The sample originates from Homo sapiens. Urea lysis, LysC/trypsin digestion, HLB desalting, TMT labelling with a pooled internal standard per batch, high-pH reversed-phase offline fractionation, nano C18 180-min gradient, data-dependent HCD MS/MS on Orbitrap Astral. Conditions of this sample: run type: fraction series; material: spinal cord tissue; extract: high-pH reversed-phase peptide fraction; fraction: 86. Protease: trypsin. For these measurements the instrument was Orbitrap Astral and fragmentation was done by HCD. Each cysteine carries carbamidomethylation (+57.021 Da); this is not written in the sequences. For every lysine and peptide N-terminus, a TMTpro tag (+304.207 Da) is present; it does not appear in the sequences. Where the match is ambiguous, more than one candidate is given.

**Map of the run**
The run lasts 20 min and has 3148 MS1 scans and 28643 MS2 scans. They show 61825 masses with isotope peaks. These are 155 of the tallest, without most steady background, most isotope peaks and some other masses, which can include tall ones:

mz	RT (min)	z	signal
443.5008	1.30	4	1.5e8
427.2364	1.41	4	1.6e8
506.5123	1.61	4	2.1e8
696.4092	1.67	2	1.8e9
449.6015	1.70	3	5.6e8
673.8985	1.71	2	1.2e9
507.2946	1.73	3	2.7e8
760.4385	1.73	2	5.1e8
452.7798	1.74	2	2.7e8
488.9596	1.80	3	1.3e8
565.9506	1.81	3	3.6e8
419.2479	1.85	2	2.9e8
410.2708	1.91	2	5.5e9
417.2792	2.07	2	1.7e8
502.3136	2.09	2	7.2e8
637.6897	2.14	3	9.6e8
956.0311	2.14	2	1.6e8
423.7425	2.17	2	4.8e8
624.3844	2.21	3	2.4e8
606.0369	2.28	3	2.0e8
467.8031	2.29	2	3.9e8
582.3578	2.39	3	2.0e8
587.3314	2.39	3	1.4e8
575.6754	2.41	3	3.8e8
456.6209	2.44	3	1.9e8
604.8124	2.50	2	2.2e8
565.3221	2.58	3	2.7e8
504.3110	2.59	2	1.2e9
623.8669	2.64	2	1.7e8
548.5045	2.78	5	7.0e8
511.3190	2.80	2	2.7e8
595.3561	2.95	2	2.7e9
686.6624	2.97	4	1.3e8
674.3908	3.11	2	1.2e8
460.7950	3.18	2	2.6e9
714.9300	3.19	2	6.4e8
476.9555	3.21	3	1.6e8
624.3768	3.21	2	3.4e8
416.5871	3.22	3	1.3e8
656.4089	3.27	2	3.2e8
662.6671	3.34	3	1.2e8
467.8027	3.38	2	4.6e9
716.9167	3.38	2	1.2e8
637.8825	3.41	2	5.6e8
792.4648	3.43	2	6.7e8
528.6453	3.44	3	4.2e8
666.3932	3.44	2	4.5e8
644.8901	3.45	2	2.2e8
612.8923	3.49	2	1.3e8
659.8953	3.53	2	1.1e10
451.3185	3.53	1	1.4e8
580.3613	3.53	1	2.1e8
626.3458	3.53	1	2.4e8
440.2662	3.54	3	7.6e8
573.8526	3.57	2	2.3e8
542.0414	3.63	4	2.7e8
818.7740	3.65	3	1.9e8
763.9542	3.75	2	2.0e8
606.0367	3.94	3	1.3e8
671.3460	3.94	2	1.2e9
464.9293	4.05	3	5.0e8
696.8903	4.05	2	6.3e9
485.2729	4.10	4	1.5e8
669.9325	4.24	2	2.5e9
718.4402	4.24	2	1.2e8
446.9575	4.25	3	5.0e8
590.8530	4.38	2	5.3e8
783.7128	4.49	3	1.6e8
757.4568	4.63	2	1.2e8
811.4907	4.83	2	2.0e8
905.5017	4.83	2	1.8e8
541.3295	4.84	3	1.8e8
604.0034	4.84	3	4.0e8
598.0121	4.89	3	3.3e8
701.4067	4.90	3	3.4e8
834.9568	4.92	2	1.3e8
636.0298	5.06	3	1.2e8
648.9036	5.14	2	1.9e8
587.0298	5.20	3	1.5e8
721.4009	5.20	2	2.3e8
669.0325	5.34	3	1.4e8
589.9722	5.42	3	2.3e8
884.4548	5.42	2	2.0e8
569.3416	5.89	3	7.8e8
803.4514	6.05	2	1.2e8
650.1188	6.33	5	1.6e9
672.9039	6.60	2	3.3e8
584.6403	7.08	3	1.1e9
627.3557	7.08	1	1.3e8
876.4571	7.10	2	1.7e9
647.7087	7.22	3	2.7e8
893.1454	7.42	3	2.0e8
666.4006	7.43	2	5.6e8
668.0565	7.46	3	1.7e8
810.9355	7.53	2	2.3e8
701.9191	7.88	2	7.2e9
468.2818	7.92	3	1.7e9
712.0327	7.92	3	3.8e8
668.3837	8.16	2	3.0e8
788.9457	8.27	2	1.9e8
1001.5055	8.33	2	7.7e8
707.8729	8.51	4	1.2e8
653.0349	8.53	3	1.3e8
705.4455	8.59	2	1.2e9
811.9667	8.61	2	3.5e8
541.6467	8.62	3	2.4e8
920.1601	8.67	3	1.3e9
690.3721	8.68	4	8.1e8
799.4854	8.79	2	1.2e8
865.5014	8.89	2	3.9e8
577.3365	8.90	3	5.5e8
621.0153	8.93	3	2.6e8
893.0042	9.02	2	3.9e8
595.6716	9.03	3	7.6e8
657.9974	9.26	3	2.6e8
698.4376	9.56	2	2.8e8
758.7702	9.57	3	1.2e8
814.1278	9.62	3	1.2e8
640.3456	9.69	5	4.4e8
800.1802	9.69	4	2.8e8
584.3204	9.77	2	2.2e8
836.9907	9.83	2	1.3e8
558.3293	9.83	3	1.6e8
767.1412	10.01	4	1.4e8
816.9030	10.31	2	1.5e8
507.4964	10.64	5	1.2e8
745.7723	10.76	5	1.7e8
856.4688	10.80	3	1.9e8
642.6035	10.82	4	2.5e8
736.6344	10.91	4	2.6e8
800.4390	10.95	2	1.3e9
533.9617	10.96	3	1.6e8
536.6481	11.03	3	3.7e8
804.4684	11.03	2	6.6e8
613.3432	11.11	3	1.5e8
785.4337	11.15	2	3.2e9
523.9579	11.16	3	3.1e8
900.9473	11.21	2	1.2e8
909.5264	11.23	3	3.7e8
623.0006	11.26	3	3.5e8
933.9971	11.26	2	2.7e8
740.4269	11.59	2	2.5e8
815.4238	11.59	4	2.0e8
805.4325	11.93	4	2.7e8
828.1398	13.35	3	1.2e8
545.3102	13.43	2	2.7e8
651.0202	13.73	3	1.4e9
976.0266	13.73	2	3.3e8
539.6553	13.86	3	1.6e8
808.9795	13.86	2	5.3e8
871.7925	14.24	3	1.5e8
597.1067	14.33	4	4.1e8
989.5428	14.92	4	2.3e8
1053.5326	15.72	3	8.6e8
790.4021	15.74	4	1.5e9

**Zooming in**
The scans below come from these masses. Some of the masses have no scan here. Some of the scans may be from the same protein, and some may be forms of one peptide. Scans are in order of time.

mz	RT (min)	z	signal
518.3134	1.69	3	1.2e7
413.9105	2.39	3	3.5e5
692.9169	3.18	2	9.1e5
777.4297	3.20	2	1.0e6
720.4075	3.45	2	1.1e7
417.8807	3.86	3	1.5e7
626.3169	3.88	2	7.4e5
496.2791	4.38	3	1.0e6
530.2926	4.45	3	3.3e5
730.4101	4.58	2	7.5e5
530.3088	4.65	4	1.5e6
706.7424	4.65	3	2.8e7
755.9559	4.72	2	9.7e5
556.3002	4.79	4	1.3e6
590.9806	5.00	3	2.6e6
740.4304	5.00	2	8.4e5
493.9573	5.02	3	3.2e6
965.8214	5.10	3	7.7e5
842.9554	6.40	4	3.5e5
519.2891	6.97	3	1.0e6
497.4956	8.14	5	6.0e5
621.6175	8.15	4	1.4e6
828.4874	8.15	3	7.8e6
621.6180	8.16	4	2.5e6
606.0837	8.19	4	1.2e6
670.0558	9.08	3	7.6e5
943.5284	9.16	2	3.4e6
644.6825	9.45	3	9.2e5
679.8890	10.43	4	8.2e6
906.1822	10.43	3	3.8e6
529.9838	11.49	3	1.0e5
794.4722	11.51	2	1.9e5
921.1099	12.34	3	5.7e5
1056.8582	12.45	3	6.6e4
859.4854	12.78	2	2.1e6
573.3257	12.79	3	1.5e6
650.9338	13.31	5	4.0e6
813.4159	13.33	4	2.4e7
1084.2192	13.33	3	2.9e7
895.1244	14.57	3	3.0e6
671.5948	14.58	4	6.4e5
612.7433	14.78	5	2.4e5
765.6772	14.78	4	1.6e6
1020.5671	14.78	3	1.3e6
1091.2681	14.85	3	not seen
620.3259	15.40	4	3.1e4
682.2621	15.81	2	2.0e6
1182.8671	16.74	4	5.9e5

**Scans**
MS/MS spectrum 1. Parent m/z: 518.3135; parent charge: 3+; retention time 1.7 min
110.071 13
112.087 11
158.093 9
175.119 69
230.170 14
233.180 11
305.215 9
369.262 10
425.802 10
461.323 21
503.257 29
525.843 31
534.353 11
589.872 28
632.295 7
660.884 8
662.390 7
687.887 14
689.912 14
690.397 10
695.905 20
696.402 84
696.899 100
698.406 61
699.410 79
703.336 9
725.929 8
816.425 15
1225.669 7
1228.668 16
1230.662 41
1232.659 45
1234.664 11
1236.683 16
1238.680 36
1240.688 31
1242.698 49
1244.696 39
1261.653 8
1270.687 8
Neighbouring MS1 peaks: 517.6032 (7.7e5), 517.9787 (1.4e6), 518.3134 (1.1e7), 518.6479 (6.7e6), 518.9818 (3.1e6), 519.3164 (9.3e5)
Shortlist:
#1 LKAEQEAR (strong)
#2 KLAEQEAR (very weak)
These differ by one swap of neighbours.
Peak annotations under the best match:
imm(R-NH3): 112.087
y1-NH3: 158.093
y1: 175.119
tag ion: 305.215
b2 2+: 425.802
b3 2+: 461.323
y4: 503.257
b4 2+: 525.843
b5 2+: 589.872
y5: 632.295
b7 2+: 689.912
y6: 703.336

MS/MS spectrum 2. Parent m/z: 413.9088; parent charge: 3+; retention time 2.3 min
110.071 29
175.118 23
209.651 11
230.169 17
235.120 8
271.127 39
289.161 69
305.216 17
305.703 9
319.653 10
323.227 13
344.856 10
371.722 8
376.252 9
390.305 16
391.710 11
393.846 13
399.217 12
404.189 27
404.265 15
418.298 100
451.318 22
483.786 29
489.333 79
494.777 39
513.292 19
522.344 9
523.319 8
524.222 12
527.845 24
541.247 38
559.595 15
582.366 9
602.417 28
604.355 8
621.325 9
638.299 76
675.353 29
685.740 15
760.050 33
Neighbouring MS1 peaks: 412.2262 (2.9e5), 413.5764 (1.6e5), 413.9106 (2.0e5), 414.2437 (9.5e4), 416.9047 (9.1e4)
Shortlist:
#1 IALPHDNR (very strong)
Peak annotations:
imm(H): 110.071
y1: 175.118
internal-PH: 235.120
y4 2+: 271.127
y2: 289.161
tag ion: 305.216
y5 2+: 319.653
a1: 390.305
y3: 404.189
b1: 418.298
b2: 489.333
y4-NH3: 524.222
y4: 541.247
b3: 602.417
y5: 638.299

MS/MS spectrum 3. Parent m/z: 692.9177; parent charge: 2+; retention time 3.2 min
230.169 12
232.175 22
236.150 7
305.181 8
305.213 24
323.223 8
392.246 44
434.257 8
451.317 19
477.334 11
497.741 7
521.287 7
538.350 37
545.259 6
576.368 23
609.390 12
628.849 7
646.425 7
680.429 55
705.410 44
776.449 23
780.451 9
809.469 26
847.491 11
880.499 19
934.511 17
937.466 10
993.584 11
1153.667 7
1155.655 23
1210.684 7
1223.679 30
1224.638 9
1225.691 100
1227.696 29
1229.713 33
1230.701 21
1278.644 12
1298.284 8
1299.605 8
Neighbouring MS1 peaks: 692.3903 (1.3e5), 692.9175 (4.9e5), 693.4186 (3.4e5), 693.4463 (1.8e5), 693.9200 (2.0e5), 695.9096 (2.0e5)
Shortlist:
#1 SLAEAASK (very strong)
Peak annotations:
tag ion: 305.213
b1: 392.246
y1: 451.317
a2: 477.334
y2: 538.350
b3: 576.368
y3: 609.390
y4: 680.429
b4: 705.410
b5: 776.449
y5: 809.469
b6: 847.491
y6: 880.499
b7: 934.511
y7: 993.584

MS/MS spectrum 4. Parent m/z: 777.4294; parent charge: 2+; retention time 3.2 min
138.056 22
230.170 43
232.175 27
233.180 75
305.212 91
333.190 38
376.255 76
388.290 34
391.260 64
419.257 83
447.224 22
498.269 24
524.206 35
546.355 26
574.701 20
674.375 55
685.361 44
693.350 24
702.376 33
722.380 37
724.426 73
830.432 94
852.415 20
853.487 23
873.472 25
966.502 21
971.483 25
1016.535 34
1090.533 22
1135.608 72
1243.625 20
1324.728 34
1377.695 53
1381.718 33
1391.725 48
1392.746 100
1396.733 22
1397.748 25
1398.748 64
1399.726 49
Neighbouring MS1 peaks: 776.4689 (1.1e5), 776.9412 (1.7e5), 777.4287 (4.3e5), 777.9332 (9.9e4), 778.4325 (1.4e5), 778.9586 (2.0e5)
Shortlist:
#1 NGPEQWSK (strong)
Peak annotations:
tag ion: 305.212
a1: 391.260
b1: 419.257
a4: 674.375
b4: 702.376
y3: 724.426
b5: 830.432
y7: 1135.608

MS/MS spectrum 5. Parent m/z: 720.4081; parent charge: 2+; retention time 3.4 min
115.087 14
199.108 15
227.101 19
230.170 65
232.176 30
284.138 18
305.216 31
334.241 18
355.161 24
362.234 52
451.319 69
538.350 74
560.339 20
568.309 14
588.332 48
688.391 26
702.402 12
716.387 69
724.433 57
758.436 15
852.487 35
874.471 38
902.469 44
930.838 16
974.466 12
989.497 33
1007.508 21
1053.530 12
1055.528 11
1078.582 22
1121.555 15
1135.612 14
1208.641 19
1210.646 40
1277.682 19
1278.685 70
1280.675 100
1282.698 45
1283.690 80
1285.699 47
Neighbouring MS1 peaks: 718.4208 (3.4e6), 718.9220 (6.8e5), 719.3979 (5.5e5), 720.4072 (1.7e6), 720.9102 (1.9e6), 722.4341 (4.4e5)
Relative to scan 4, the neutral mass is about 114.04 Da lighter. The peaks in common include scan 4's y3. Moved by the same mass: scan 4's b4 to 588.332 (b3 here), b5 to 716.387 (b4 here).
Shortlist:
#1 GPEQWSK (very strong)
Peak annotations:
tag ion: 305.216
a1: 334.241
internal-PEQ: 355.161
b1: 362.234
y1: 451.319
y2: 538.350
a3: 560.339
b3: 588.332
a4: 688.391
b4: 716.387
y3: 724.433
y4: 852.487
a5: 874.471
b5: 902.469
b6: 989.497
y6: 1078.582

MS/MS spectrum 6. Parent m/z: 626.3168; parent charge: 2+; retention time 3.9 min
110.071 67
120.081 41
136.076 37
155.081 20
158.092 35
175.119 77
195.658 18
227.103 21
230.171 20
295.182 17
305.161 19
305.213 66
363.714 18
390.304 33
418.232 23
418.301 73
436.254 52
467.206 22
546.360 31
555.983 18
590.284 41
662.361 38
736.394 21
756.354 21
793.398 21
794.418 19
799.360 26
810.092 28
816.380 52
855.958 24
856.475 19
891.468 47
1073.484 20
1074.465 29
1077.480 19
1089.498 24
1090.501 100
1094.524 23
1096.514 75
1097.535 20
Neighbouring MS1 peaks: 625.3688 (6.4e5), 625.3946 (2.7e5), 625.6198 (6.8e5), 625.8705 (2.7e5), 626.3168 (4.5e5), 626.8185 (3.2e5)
Shortlist:
#1 MPEMHFR (strong)
Peak annotations:
imm(H): 110.071
imm(F): 120.081
y1-NH3: 158.092
y1: 175.119
y2-NH3: 305.161
tag ion: 305.213
b1: 436.254
y4: 590.284
b3: 662.361
b4: 793.398
y6-NH3: 799.360
y6: 816.380

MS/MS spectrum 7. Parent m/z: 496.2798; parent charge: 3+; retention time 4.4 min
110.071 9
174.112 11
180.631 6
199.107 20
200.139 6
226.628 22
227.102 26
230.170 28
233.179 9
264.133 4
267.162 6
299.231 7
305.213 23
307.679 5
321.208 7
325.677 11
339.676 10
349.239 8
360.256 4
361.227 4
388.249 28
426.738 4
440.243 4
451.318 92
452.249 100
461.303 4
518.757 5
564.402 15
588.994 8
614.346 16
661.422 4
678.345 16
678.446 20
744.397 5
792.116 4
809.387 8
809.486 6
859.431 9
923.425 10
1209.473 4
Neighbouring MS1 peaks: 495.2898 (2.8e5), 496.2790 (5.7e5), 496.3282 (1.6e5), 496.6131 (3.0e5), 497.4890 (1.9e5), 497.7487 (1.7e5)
Shortlist:
#1 M[Oxidation]PEMNIK (very strong)
Peak annotations:
internal-PE-CO: 199.107
internal-PE: 227.102
tag ion: 305.213
y1: 451.318
b1: 452.249
y2: 564.402
b3-CH4SO: 614.346
y3-NH3: 661.422
b3: 678.345
y3: 678.446
b4: 809.387
y4: 809.486
b5-CH4SO: 859.431
b5: 923.425

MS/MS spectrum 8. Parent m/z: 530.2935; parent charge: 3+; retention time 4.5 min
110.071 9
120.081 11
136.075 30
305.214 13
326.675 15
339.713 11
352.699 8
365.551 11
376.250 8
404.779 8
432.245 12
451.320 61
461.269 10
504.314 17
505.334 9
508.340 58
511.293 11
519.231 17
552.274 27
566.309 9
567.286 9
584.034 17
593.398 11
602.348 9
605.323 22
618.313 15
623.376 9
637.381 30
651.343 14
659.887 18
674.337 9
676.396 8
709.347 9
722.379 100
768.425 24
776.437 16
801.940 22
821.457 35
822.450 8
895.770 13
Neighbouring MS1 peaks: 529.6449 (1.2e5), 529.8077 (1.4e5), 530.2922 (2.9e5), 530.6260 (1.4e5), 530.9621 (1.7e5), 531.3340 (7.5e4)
Shortlist:
#1 SCVAVMEGK (very strong)
Peak annotations:
tag ion: 305.214
y1: 451.320
y2: 508.340
b2: 552.274
y3: 637.381
b3: 651.343
b4: 722.379
y4: 768.425
b5: 821.457

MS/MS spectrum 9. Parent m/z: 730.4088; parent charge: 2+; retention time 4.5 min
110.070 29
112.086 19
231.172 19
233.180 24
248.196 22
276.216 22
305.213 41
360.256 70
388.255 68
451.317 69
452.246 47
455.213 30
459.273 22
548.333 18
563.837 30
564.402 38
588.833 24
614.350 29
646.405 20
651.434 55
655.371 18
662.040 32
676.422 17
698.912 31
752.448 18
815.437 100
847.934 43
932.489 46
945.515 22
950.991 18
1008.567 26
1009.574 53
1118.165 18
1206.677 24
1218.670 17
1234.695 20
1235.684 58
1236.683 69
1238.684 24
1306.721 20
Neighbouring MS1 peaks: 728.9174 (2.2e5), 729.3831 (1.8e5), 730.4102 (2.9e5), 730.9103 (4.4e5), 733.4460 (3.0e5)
Shortlist:
#1 M[Oxidation]PEMSIK (very strong)
Peak annotations:
tag ion: 305.213
y1: 451.317
b1: 452.246
y2: 564.402
y3: 651.434
y6: 1008.567

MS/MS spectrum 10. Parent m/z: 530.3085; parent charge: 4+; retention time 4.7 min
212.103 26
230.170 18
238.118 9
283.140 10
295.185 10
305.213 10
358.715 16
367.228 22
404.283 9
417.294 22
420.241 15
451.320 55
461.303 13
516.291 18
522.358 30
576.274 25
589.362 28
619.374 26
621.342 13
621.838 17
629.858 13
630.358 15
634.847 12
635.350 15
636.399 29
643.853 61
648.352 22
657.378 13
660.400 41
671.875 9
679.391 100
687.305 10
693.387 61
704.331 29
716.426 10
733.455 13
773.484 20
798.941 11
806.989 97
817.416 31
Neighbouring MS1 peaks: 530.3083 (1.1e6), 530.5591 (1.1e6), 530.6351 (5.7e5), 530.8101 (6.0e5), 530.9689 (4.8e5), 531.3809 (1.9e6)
Shortlist:
#1 DLDINRPGTVPNAK (very strong)
Peak annotations:
internal-PN: 212.103
internal-PNA: 283.140
tag ion: 305.213
y4-NH3 2+: 358.715
y4 2+: 367.228
b1: 420.241
y1: 451.320
b6 2+: 516.291
y2: 522.358
y3-NH3: 619.374
b9-H2O 2+: 634.847
b9-NH3 2+: 635.350
y3: 636.399
b9 2+: 643.853
b3: 648.352
y10 2+: 679.391
b10 2+: 693.387
y4-NH3: 716.426
y4: 733.455
b12 2+: 798.941
Likely co-fragmented peptide: VGQALLQGNTER (3+, m/z 530.63): b2 461.303, y5 576.274, b3 589.362, b4 660.400, y6 704.331, b5 773.484, y7 817.416

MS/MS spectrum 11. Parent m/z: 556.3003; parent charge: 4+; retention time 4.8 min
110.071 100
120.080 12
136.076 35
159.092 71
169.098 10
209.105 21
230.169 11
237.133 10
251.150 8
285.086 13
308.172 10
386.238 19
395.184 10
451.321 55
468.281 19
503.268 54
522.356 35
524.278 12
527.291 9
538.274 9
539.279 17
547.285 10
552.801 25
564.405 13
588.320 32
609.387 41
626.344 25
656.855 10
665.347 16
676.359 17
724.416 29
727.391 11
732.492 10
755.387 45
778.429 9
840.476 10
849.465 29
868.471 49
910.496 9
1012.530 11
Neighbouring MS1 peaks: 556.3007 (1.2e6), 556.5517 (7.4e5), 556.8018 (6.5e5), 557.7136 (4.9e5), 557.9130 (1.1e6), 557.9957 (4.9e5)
Shortlist:
#1 YSAELHVAHWN[Deamidated]SAK (very strong)
Peak annotations:
imm(H): 110.071
imm(Y): 136.076
imm(W): 159.092
internal-AH: 209.105
internal-HV: 237.133
internal-LH: 251.150
internal-HVA: 308.172
internal-AHW: 395.184
y1: 451.321
b1: 468.281
b6 2+: 503.268
y2: 522.356
y6 2+: 524.278
b7 2+: 552.801
b8 2+: 588.320
y3: 609.387
b3: 626.344
b9 2+: 656.855
y4: 724.416
a4: 727.391
b4: 755.387
a5: 840.476
b5: 868.471
y5: 910.496

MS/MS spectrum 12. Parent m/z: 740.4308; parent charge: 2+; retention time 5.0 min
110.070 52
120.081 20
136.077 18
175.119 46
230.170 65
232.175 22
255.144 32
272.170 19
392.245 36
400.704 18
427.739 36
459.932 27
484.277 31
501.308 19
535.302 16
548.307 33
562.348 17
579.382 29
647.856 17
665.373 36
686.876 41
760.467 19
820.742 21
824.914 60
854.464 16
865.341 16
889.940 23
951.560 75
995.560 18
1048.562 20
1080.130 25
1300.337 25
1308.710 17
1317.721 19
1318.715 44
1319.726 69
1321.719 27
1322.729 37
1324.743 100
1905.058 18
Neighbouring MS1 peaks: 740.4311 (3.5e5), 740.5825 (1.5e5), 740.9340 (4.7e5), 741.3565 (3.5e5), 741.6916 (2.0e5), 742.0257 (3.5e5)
Shortlist:
#1 SHPDLLQLPR (very strong)
Peak annotations:
imm(H): 110.070
y1: 175.119
y2-NH3: 255.144
y2: 272.170
b1: 392.245
b5 2+: 427.739
b6 2+: 484.277
a2: 501.308
b7 2+: 548.307
b5: 854.464
y8: 951.560

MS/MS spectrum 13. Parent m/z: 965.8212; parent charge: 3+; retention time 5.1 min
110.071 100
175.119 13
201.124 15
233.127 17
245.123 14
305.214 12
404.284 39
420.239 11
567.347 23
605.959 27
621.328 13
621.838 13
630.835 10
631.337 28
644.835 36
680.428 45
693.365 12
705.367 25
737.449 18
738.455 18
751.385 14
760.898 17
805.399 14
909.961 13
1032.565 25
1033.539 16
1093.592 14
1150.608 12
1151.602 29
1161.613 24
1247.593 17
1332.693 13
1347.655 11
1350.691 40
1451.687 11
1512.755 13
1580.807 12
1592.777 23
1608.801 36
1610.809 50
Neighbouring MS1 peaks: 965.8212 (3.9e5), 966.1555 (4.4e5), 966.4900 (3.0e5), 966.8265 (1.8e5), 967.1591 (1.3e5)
Shortlist:
#1 VYLGPGSDGHPYSTQSIQQGSAVSR (strong)
Peak annotations:
imm(H): 110.071
y1: 175.119
y2-NH3: 245.123
tag ion: 305.214
b1: 404.284
b2: 567.347
y12 2+: 631.337
b3: 680.428
b4: 737.449
b8: 1093.592
b9: 1150.608
y15: 1608.801

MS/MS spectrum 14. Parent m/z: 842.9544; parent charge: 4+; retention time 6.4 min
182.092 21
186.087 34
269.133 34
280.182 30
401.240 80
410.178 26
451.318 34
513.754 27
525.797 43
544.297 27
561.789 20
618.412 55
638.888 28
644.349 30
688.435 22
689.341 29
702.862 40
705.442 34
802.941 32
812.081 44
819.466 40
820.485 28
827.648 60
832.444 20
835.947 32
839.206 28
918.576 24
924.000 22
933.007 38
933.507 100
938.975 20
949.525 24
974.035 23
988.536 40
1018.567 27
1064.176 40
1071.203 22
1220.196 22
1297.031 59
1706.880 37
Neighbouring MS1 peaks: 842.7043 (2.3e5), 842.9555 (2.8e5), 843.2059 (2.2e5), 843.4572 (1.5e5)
Shortlist:
#1 SLLSNVEGDNAVPMQHNNRPTQPLK picked at isotope +1 (very weak)
#2 SLLSNVEGDNAVPMQHNN[Deamidated]RPTQPLK (very weak)
#3 SLLSNVEGDNAVPMQHN[Deamidated]NRPTQPLK (very weak)
Peak annotations under the best match:
y1: 451.318
b3: 618.412
b4: 705.442
y13-H2O 2+: 924.000
y13 2+: 933.007
y13 2+ M+1: 933.507
y14-NH3 2+: 974.035

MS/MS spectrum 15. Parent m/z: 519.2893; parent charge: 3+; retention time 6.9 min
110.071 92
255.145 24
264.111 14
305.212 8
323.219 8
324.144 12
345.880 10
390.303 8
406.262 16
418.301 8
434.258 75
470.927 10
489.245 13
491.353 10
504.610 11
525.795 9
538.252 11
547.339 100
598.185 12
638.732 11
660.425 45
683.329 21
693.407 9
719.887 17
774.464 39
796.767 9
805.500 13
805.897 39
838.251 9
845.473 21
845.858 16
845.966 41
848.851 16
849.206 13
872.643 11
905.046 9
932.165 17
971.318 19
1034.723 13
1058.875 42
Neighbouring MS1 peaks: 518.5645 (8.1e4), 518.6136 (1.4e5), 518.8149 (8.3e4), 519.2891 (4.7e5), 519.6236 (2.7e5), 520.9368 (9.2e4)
Shortlist:
#1 EIINVGHSFHV (very strong)
Peak annotations:
imm(H): 110.071
y2: 255.145
tag ion: 305.212
a1: 406.262
b1: 434.258
y4: 489.245
b7-NH3 2+: 525.795
b2: 547.339
b3: 660.425
y6: 683.329
b10 2+: 719.887
b4: 774.464

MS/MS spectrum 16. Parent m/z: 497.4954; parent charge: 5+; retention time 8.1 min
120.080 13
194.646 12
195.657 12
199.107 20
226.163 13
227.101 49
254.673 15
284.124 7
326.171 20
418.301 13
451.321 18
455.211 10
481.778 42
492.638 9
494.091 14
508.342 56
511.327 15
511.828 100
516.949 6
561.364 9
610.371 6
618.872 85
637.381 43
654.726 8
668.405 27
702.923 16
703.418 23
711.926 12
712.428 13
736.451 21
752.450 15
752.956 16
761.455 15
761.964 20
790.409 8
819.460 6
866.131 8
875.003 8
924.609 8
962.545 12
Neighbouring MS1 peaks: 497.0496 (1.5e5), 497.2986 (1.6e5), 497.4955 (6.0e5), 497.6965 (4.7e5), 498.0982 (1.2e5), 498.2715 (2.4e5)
Shortlist:
#1 IKGDVDVSVPEVEGK (very strong)
Peak annotations:
internal-PE-CO: 199.107
y1 2+: 226.163
internal-PE: 227.101
y2 2+: 254.673
internal-VPE: 326.171
b1: 418.301
y1: 451.321
internal-PEVE: 455.211
y6 2+: 481.778
parent-NH3 5+: 494.091
y2: 508.342
b4 2+: 511.828
b5 2+: 561.364
b6-NH3 2+: 610.371
b6 2+: 618.872
y3: 637.381
b7 2+: 668.405
b8-H2O 2+: 702.923
b8-NH3 2+: 703.418
b8 2+: 711.926
b8 2+ M+1: 712.428
y4: 736.451
b9-H2O 2+: 752.450
b9-NH3 2+: 752.956
b9 2+: 761.455
y6: 962.545

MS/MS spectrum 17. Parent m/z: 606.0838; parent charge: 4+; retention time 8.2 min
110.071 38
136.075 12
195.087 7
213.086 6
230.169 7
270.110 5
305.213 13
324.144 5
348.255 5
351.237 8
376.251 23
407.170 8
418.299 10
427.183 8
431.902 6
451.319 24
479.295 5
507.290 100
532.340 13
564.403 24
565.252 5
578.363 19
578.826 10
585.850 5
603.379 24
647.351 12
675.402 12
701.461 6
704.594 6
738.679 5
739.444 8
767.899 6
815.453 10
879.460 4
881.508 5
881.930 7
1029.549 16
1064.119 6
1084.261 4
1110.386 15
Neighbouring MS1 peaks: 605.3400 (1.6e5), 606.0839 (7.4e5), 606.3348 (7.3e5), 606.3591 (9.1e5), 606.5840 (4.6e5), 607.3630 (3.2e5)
Shortlist:
#1 INAPDVDVHGPDWHLK (very strong)
Peak annotations:
imm(H): 110.071
internal-HG: 195.087
internal-PD: 213.086
internal-GPD: 270.110
tag ion: 305.213
internal-WH: 324.144
y3 2+: 351.237
b1: 418.299
internal-PDVD: 427.183
y8 3+: 431.902
y1: 451.319
b2: 532.340
y2: 564.403
y7 2+: 578.826
b3: 603.379
y8 2+: 647.351
y3: 701.461
b12 2+: 767.899
b5: 815.453
b7: 1029.549

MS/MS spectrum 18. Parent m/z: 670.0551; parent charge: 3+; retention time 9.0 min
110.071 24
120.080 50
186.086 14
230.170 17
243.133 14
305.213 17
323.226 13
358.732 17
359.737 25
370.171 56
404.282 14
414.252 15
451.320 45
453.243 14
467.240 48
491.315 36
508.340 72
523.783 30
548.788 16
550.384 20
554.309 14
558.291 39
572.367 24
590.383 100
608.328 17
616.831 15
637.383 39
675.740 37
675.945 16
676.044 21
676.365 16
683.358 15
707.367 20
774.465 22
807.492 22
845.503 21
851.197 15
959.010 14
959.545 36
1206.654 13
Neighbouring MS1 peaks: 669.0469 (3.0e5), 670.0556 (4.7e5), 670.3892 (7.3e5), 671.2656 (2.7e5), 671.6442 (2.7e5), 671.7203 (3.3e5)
Shortlist:
#1 VSVPSANIEGLEGK (very strong)
Peak annotations:
internal-AN: 186.086
internal-IE: 243.133
tag ion: 305.213
internal-PSAN: 370.171
b1: 404.282
y1: 451.320
b2: 491.315
y2: 508.340
b3-H2O: 572.367
b3: 590.383
y3: 637.383
b5: 774.465
y5: 807.492
b6: 845.503
b7: 959.545

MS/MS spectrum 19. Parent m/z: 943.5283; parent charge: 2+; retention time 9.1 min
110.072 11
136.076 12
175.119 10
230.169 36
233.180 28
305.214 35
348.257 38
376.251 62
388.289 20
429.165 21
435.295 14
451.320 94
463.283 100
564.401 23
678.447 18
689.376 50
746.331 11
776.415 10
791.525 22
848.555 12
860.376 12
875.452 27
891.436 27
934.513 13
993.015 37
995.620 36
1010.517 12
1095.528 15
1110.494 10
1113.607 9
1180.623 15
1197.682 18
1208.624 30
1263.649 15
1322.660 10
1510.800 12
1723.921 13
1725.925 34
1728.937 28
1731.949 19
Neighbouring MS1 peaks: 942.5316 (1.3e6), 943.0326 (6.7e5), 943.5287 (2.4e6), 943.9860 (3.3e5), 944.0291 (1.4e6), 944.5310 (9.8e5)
Shortlist:
#1 ASPESDFGINLK (very strong)
Peak annotations:
tag ion: 305.214
a1: 348.257
b1: 376.251
a2: 435.295
y1: 451.320
b2: 463.283
y2: 564.401
y3: 678.447
b4: 689.376
b5: 776.415
y4: 791.525
y5: 848.555
b6: 891.436
parent-H2O 2+: 934.513
y6: 995.620
b8: 1095.528
a9: 1180.623
y8: 1197.682
b9: 1208.624
b10: 1322.660
y11: 1510.800

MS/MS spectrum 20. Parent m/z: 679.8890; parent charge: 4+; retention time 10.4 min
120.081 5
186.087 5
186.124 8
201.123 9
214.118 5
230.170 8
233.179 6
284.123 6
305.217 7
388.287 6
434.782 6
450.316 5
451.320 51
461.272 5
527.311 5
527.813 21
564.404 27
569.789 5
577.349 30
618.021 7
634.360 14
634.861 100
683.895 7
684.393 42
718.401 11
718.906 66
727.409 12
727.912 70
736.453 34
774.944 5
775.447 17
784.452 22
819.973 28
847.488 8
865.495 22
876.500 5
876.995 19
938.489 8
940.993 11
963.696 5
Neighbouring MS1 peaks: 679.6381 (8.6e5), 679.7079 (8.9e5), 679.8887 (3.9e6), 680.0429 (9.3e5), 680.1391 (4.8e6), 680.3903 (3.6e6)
Shortlist:
#1 MKGEVDVSLANVEGDLK (very strong)
Peak annotations:
internal-AN: 186.087
internal-NV-CO: 186.124
internal-SL: 201.123
internal-NV: 214.118
b2 2+: 434.782
y1: 451.320
b4 2+: 527.813
y2: 564.404
b5 2+: 577.349
b6 2+: 634.861
b7 2+: 684.393
b8-H2O 2+: 718.906
b8 2+: 727.912
y4: 736.453
b9-H2O 2+: 775.447
b9 2+: 784.452
b10 2+: 819.973
y5-H2O: 847.488
y5: 865.495
b11 2+: 876.995

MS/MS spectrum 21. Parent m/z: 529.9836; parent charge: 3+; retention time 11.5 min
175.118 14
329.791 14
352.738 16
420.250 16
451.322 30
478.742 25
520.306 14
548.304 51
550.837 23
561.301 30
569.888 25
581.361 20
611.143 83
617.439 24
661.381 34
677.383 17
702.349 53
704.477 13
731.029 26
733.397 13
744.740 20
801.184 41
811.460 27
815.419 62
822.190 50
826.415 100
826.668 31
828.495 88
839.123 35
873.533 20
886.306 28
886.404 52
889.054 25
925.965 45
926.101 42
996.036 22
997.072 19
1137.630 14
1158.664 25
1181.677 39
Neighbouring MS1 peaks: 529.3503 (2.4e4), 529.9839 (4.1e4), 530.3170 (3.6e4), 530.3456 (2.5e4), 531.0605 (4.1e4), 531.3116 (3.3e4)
Shortlist:
#1 DQLVLNIEALR (very strong)
Peak annotations:
y1: 175.118
b1: 420.250
a2: 520.306
b2: 548.304
b3: 661.381
y7-NH3: 811.460
y7: 828.495
b5: 873.533

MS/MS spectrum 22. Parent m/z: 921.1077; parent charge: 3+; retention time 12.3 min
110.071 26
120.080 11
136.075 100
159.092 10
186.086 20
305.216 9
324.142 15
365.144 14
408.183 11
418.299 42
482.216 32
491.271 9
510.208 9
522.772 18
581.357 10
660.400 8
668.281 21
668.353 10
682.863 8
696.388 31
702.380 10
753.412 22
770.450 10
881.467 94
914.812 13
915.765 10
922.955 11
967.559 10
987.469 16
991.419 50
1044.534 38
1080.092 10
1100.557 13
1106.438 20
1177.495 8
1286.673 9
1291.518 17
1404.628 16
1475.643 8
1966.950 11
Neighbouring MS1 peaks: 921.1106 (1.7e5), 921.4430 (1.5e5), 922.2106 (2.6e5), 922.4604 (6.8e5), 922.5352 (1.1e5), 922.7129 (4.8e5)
Shortlist:
#1 IYDGQYLQALNADWHADCFR picked at isotope +1 (strong)
Peak annotations:
imm(H): 110.071
imm(F): 120.080
imm(Y): 136.075
imm(W): 159.092
internal-GQ: 186.086
tag ion: 305.216
b1: 418.299
y3: 482.216
internal-ADWH: 510.208
b2: 581.357
y5: 668.281
b3: 696.388
b4: 753.412
b5: 881.467
y7: 991.419
b6: 1044.534
y8: 1106.438
y9: 1177.495
y10: 1291.518
y11: 1404.628
y12: 1475.643

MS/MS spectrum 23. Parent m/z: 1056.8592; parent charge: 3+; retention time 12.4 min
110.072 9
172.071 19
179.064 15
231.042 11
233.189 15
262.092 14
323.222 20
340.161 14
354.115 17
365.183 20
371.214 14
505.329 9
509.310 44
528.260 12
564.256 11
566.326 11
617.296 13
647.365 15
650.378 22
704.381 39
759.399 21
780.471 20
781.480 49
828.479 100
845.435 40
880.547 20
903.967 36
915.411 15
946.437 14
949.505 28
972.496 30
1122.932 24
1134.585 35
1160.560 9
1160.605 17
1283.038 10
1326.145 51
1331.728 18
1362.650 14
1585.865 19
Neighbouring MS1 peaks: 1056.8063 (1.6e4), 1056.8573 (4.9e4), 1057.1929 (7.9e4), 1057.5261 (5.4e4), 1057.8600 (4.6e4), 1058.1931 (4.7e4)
Shortlist:
#1 VTYLVHNFEEGGGVAMGMYN[Deamidated]QDK (weak)
#2 VTYLVHNFEEGGGVAMGMYNQ[Deamidated]DK (very weak)
The doubt is over which residue is modified.
Peak annotations under the best match:
imm(H): 110.072
internal-GGG: 172.071
b2: 505.329
b6 2+: 509.310
b7 2+: 566.326
b3-H2O: 650.378
b9 2+: 704.381
b4: 781.480
b13-H2O 2+: 845.435
b5: 880.547
b14 2+: 903.967
y5: 972.496
y7: 1160.560
y9: 1362.650

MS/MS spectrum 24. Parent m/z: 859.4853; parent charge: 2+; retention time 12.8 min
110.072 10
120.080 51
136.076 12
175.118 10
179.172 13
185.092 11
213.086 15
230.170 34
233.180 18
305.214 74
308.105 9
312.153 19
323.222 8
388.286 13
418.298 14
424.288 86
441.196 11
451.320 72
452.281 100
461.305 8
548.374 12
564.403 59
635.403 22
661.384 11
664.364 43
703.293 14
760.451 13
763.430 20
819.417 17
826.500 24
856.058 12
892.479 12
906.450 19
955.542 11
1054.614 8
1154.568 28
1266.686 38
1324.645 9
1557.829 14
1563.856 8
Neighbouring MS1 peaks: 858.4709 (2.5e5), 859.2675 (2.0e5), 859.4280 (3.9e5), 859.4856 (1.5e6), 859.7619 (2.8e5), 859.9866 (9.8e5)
Shortlist:
#1 FPDVEFDIK (very strong)
Peak annotations:
imm(F): 120.080
internal-PD-CO: 185.092
internal-PD: 213.086
tag ion: 305.214
internal-PDV: 312.153
a1: 424.288
internal-PDVE: 441.196
y1: 451.320
b1: 452.281
y2: 564.403
b3: 664.364
internal-PDVEFD: 703.293
b4: 763.430
y4: 826.500
b5: 892.479
y5: 955.542
y6: 1054.614
b7: 1154.568
y8: 1266.686

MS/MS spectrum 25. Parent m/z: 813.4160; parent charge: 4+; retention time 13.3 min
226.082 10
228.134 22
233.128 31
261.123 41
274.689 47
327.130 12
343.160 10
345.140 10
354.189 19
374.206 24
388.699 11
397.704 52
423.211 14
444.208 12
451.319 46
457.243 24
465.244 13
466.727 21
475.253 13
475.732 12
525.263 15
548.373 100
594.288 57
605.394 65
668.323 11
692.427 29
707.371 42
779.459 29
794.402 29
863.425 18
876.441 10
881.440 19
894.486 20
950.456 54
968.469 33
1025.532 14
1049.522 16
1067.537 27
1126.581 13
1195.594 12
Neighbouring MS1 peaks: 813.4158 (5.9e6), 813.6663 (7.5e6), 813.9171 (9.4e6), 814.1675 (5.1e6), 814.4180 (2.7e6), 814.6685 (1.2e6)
Shortlist:
#1 CELSSSVQTDINLPYLTMDSSGPK (very strong)
Peak annotations:
internal-VQ: 228.134
internal-PY-CO: 233.128
internal-PY: 261.123
y2 2+: 274.689
internal-QTD-H2O: 327.130
internal-DIN: 343.160
internal-QTD: 345.140
internal-LPY: 374.206
internal-VQTD: 444.208
y1: 451.319
b1: 465.244
internal-PYLT: 475.253
y2: 548.373
b2: 594.288
y3: 605.394
y4: 692.427
b3: 707.371
y5: 779.459
b4: 794.402
b5-H2O: 863.425
b5: 881.440
y6: 894.486
b6-H2O: 950.456
b6: 968.469
y7: 1025.532
b7-H2O: 1049.522
b7: 1067.537
y8: 1126.581
b8: 1195.594

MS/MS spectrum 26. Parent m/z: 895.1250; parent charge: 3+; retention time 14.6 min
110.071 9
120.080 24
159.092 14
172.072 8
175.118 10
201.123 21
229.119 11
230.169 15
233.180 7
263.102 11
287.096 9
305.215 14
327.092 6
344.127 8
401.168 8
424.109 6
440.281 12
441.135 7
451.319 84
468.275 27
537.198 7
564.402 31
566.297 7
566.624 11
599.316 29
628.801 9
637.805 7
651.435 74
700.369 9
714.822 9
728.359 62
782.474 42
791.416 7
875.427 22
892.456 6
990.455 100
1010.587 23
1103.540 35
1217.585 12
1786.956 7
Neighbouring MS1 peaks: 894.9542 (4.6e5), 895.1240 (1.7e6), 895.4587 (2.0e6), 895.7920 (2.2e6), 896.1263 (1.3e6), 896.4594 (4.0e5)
Shortlist:
#1 YMEFDLNGNGDIDIMSLK (very strong)
Peak annotations:
imm(F): 120.080
internal-NG: 172.072
internal-SL: 201.123
internal-DL: 229.119
internal-FD: 263.102
internal-NGD: 287.096
tag ion: 305.215
internal-GDID: 401.168
a1: 440.281
y1: 451.319
b1: 468.275
y2: 564.402
b2: 599.316
y3: 651.435
a3: 700.369
b3: 728.359
y4: 782.474
b4: 875.427
b5: 990.455
y6: 1010.587
b6: 1103.540
b7: 1217.585

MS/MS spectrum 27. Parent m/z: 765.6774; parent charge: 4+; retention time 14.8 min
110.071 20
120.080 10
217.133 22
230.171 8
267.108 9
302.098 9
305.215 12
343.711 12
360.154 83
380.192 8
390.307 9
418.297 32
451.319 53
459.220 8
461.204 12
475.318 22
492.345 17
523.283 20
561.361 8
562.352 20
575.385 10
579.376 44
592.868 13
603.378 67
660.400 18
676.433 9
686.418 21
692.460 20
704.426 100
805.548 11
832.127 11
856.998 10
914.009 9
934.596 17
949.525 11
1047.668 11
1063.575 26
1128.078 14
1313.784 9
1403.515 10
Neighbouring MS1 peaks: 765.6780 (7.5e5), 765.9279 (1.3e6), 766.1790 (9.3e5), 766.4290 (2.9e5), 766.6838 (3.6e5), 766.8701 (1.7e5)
Shortlist:
#1 LGQTPFDVADEGLVEHLELLQK (very strong)
Peak annotations:
imm(H): 110.071
imm(F): 120.080
internal-EH: 267.108
internal-DEG: 302.098
tag ion: 305.215
internal-PFD: 360.154
internal-EHL: 380.192
a1: 390.307
b1: 418.297
y1: 451.319
internal-PFDV: 459.220
internal-TPFD: 461.204
b2: 475.318
y2-NH3: 562.352
a3: 575.385
y2: 579.376
y7 2+: 592.868
b3: 603.378
a4: 676.433
b4-H2O: 686.418
y3: 692.460
b4: 704.426
y4: 805.548
y13 2+: 914.009
y5: 934.596
y14 2+: 949.525
y6: 1047.668
b7: 1063.575
b18 2+: 1128.078
y8: 1313.784

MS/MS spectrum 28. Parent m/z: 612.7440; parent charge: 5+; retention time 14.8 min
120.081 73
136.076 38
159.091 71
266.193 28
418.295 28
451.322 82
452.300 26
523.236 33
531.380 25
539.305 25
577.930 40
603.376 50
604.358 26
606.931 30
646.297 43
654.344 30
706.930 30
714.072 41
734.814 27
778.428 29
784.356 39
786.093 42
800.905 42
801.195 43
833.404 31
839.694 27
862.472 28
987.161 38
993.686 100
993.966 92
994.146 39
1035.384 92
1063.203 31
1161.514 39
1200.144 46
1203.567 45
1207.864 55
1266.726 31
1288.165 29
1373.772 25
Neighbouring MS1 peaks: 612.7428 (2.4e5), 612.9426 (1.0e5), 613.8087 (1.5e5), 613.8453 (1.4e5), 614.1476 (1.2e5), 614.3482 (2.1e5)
The same neutral mass as scan 27, in a different charge state and at about the same time. Shared peaks include scan 27's b1, b3 and y1.
Shortlist:
#1 LGQTPFDVADEGLVEHLELLQK (weak)
Peak annotations:
imm(F): 120.081
b1: 418.295
y1: 451.322
b3: 603.376
y9 2+: 706.930
y18 3+: 786.093
y20 3+: 862.472

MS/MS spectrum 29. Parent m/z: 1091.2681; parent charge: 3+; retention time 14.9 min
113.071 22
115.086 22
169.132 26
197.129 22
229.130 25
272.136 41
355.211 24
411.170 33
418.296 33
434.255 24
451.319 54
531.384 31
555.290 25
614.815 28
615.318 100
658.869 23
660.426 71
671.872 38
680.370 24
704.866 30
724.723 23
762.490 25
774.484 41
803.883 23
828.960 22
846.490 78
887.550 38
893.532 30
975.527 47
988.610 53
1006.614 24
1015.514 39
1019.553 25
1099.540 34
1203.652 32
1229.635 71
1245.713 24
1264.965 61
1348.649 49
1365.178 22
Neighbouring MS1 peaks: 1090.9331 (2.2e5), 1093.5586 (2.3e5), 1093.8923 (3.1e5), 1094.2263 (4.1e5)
Shortlist:
#1 ELLNLTQQDYVN[Deamidated]RIEELNQSLK picked at isotope +2 (moderate)
#2 ELLNLTQQ[Deamidated]DYVNRIEELNQSLK picked at isotope +2 (very weak)
Peak annotations under the best match:
b1: 434.255
y1: 451.319
b3: 660.426
b5: 887.550
y5: 893.532
b6: 988.610
y6: 1006.614

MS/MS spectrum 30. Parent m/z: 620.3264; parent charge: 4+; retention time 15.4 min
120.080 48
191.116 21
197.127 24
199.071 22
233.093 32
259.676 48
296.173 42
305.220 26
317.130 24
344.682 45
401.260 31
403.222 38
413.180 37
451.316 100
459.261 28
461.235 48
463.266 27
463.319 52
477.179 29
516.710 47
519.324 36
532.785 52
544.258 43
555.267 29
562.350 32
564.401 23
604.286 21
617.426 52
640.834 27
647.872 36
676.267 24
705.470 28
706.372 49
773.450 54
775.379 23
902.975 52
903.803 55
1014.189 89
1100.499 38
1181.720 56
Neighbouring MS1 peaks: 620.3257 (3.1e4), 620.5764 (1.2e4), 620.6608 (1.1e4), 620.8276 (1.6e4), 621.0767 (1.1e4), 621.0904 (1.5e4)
Shortlist:
#1 NATN[Deamidated]VEQAFMTMAAEIK (very weak)
#2 N[Deamidated]ATNVEQAFMTMAAEIK (very weak)
The doubt is over which residue is modified.
Peak annotations under the best match:
imm(F): 120.080
y1: 451.316
y2: 564.401
b4: 706.372

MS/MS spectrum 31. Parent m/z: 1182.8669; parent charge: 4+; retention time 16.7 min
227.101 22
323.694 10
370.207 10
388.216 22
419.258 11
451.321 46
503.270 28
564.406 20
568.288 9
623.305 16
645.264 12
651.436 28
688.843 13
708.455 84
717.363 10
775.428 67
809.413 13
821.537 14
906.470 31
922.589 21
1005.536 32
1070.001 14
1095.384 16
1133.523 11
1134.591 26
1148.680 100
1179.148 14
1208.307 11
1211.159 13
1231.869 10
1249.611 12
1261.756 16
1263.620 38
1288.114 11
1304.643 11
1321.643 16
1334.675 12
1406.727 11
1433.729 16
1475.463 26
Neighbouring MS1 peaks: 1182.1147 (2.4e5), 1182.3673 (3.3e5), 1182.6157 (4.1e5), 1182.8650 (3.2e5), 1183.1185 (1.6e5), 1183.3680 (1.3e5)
Shortlist:
#1 NNIEMVEEGISTCENLQDLLLSSNSLQQLPETIGSLK picked at isotope +3 (strong)
Peak annotations:
internal-PE: 227.101
internal-LQQ: 370.207
b1: 419.258
y1: 451.321
y2: 564.406
y3: 651.436
y4: 708.455
b4: 775.428
y5: 821.537
b5: 906.470
y6: 922.589
b6: 1005.536
b7: 1134.591
y8: 1148.680
y9: 1261.756
b8: 1263.620
b10: 1433.729

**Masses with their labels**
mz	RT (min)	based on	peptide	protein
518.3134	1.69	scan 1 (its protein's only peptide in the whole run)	LKAEQEAR	MACO1 (rests on one peptide)
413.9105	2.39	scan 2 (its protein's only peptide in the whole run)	IALPHDNR	WDR37 (rests on one peptide)
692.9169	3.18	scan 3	SLAEAASK	CA1
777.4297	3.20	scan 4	NGPEQWSK	CA1
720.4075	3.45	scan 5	GPEQWSK	CA1
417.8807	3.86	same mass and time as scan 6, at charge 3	MPEMHFR	AHNAK
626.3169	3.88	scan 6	MPEMHFR	AHNAK
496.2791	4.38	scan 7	M[Oxidation]PEMNIK	AHNAK
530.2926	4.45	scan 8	SCVAVMEGK	HSPA9
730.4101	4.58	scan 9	M[Oxidation]PEMSIK	AHNAK
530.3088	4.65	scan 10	DLDINRPGTVPNAK	NDRG4 (or a close relative)
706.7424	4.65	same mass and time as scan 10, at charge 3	DLDINRPGTVPNAK	NDRG4 (or a close relative)
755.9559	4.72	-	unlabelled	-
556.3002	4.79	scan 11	YSAELHVAHWN[Deamidated]SAK	CA1
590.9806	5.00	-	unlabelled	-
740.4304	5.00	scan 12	SHPDLLQLPR	INF2
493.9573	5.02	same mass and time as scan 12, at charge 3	SHPDLLQLPR	INF2
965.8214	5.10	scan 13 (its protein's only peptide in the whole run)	VYLGPGSDGHPYSTQSIQQGSAVSR	PLXNB1 (rests on one peptide)
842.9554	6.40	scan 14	SLLSNVEGDNAVPMQHNNRPTQPLK picked at isotope +1 (only a guess)	CA1, if the peptide is right
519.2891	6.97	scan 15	EIINVGHSFHV	CA1
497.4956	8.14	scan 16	IKGDVDVSVPEVEGK	AHNAK
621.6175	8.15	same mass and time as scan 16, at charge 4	IKGDVDVSVPEVEGK	AHNAK
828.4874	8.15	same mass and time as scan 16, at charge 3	IKGDVDVSVPEVEGK	AHNAK
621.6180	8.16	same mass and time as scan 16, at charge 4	IKGDVDVSVPEVEGK	AHNAK
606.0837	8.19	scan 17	INAPDVDVHGPDWHLK	AHNAK
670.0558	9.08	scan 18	VSVPSANIEGLEGK	AHNAK
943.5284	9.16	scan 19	ASPESDFGINLK	AHNAK
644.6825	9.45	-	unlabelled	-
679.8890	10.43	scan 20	MKGEVDVSLANVEGDLK	AHNAK
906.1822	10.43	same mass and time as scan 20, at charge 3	MKGEVDVSLANVEGDLK	AHNAK
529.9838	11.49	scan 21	DQLVLNIEALR	PPFIA1
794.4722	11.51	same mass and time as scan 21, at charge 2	DQLVLNIEALR	PPFIA1
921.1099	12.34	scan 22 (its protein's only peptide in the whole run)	IYDGQYLQALNADWHADCFR picked at isotope +1	LIMK1 (rests on one peptide)
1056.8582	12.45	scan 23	VTYLVHNFEEGGGVAMGMYN[Deamidated]QDK (site uncertain)	IDH1
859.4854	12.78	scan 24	FPDVEFDIK	AHNAK
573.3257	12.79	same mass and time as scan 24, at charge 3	FPDVEFDIK	AHNAK
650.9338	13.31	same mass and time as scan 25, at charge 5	CELSSSVQTDINLPYLTMDSSGPK	HSPA9
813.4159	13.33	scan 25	CELSSSVQTDINLPYLTMDSSGPK	HSPA9
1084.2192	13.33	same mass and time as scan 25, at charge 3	CELSSSVQTDINLPYLTMDSSGPK	HSPA9
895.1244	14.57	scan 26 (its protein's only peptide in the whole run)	YMEFDLNGNGDIDIMSLK	AIF1 (rests on one peptide)
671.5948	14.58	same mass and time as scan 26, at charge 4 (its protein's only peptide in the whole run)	YMEFDLNGNGDIDIMSLK	AIF1 (rests on one peptide)
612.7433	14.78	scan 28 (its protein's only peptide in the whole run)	LGQTPFDVADEGLVEHLELLQK (uncertain)	PPP1R12B, if the peptide is right (rests on one peptide)
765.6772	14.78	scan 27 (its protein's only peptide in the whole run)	LGQTPFDVADEGLVEHLELLQK	PPP1R12B (rests on one peptide)
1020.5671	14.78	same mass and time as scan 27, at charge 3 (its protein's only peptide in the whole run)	LGQTPFDVADEGLVEHLELLQK	PPP1R12B (rests on one peptide)
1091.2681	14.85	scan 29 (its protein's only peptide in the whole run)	ELLNLTQQDYVN[Deamidated]RIEELNQSLK picked at isotope +2 (uncertain)	VPS35L, if the peptide is right (rests on one peptide)
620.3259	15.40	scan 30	NATN[Deamidated]VEQAFMTMAAEIK (only a guess)	RAB1B (or a close relative), if the peptide is right
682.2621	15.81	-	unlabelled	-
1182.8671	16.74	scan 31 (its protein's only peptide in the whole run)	NNIEMVEEGISTCENLQDLLLSSNSLQQLPETIGSLK picked at isotope +3	ERBIN (rests on one peptide)

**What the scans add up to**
- Scans 3, 4, 5, 11 and 15: 5 peptides of Carbonic anhydrase 1 (CA1, P00915). These scans cover residues 12-19, 59-69, 115-128 and 131-138 of its 261 residues. Scan 14 may belong here too.
- Scans 6, 7, 9, 16, 17, 18, 19, 20 and 24: 9 peptides of Neuroblast differentiation-associated protein AHNAK (AHNAK, Q09666). These scans cover residues 356-369, 808-814, 1057-1063, 1441-1447, 2467-2481, 3233-3249, 3586-3601, 5090-5098 and 5551-5562 of its 5890 residues.
- Scans 8 and 25: 2 peptides of Stress-70 protein, mitochondrial (HSPA9, P38646). These scans cover residues 65-73 and 317-340 of its 679 residues.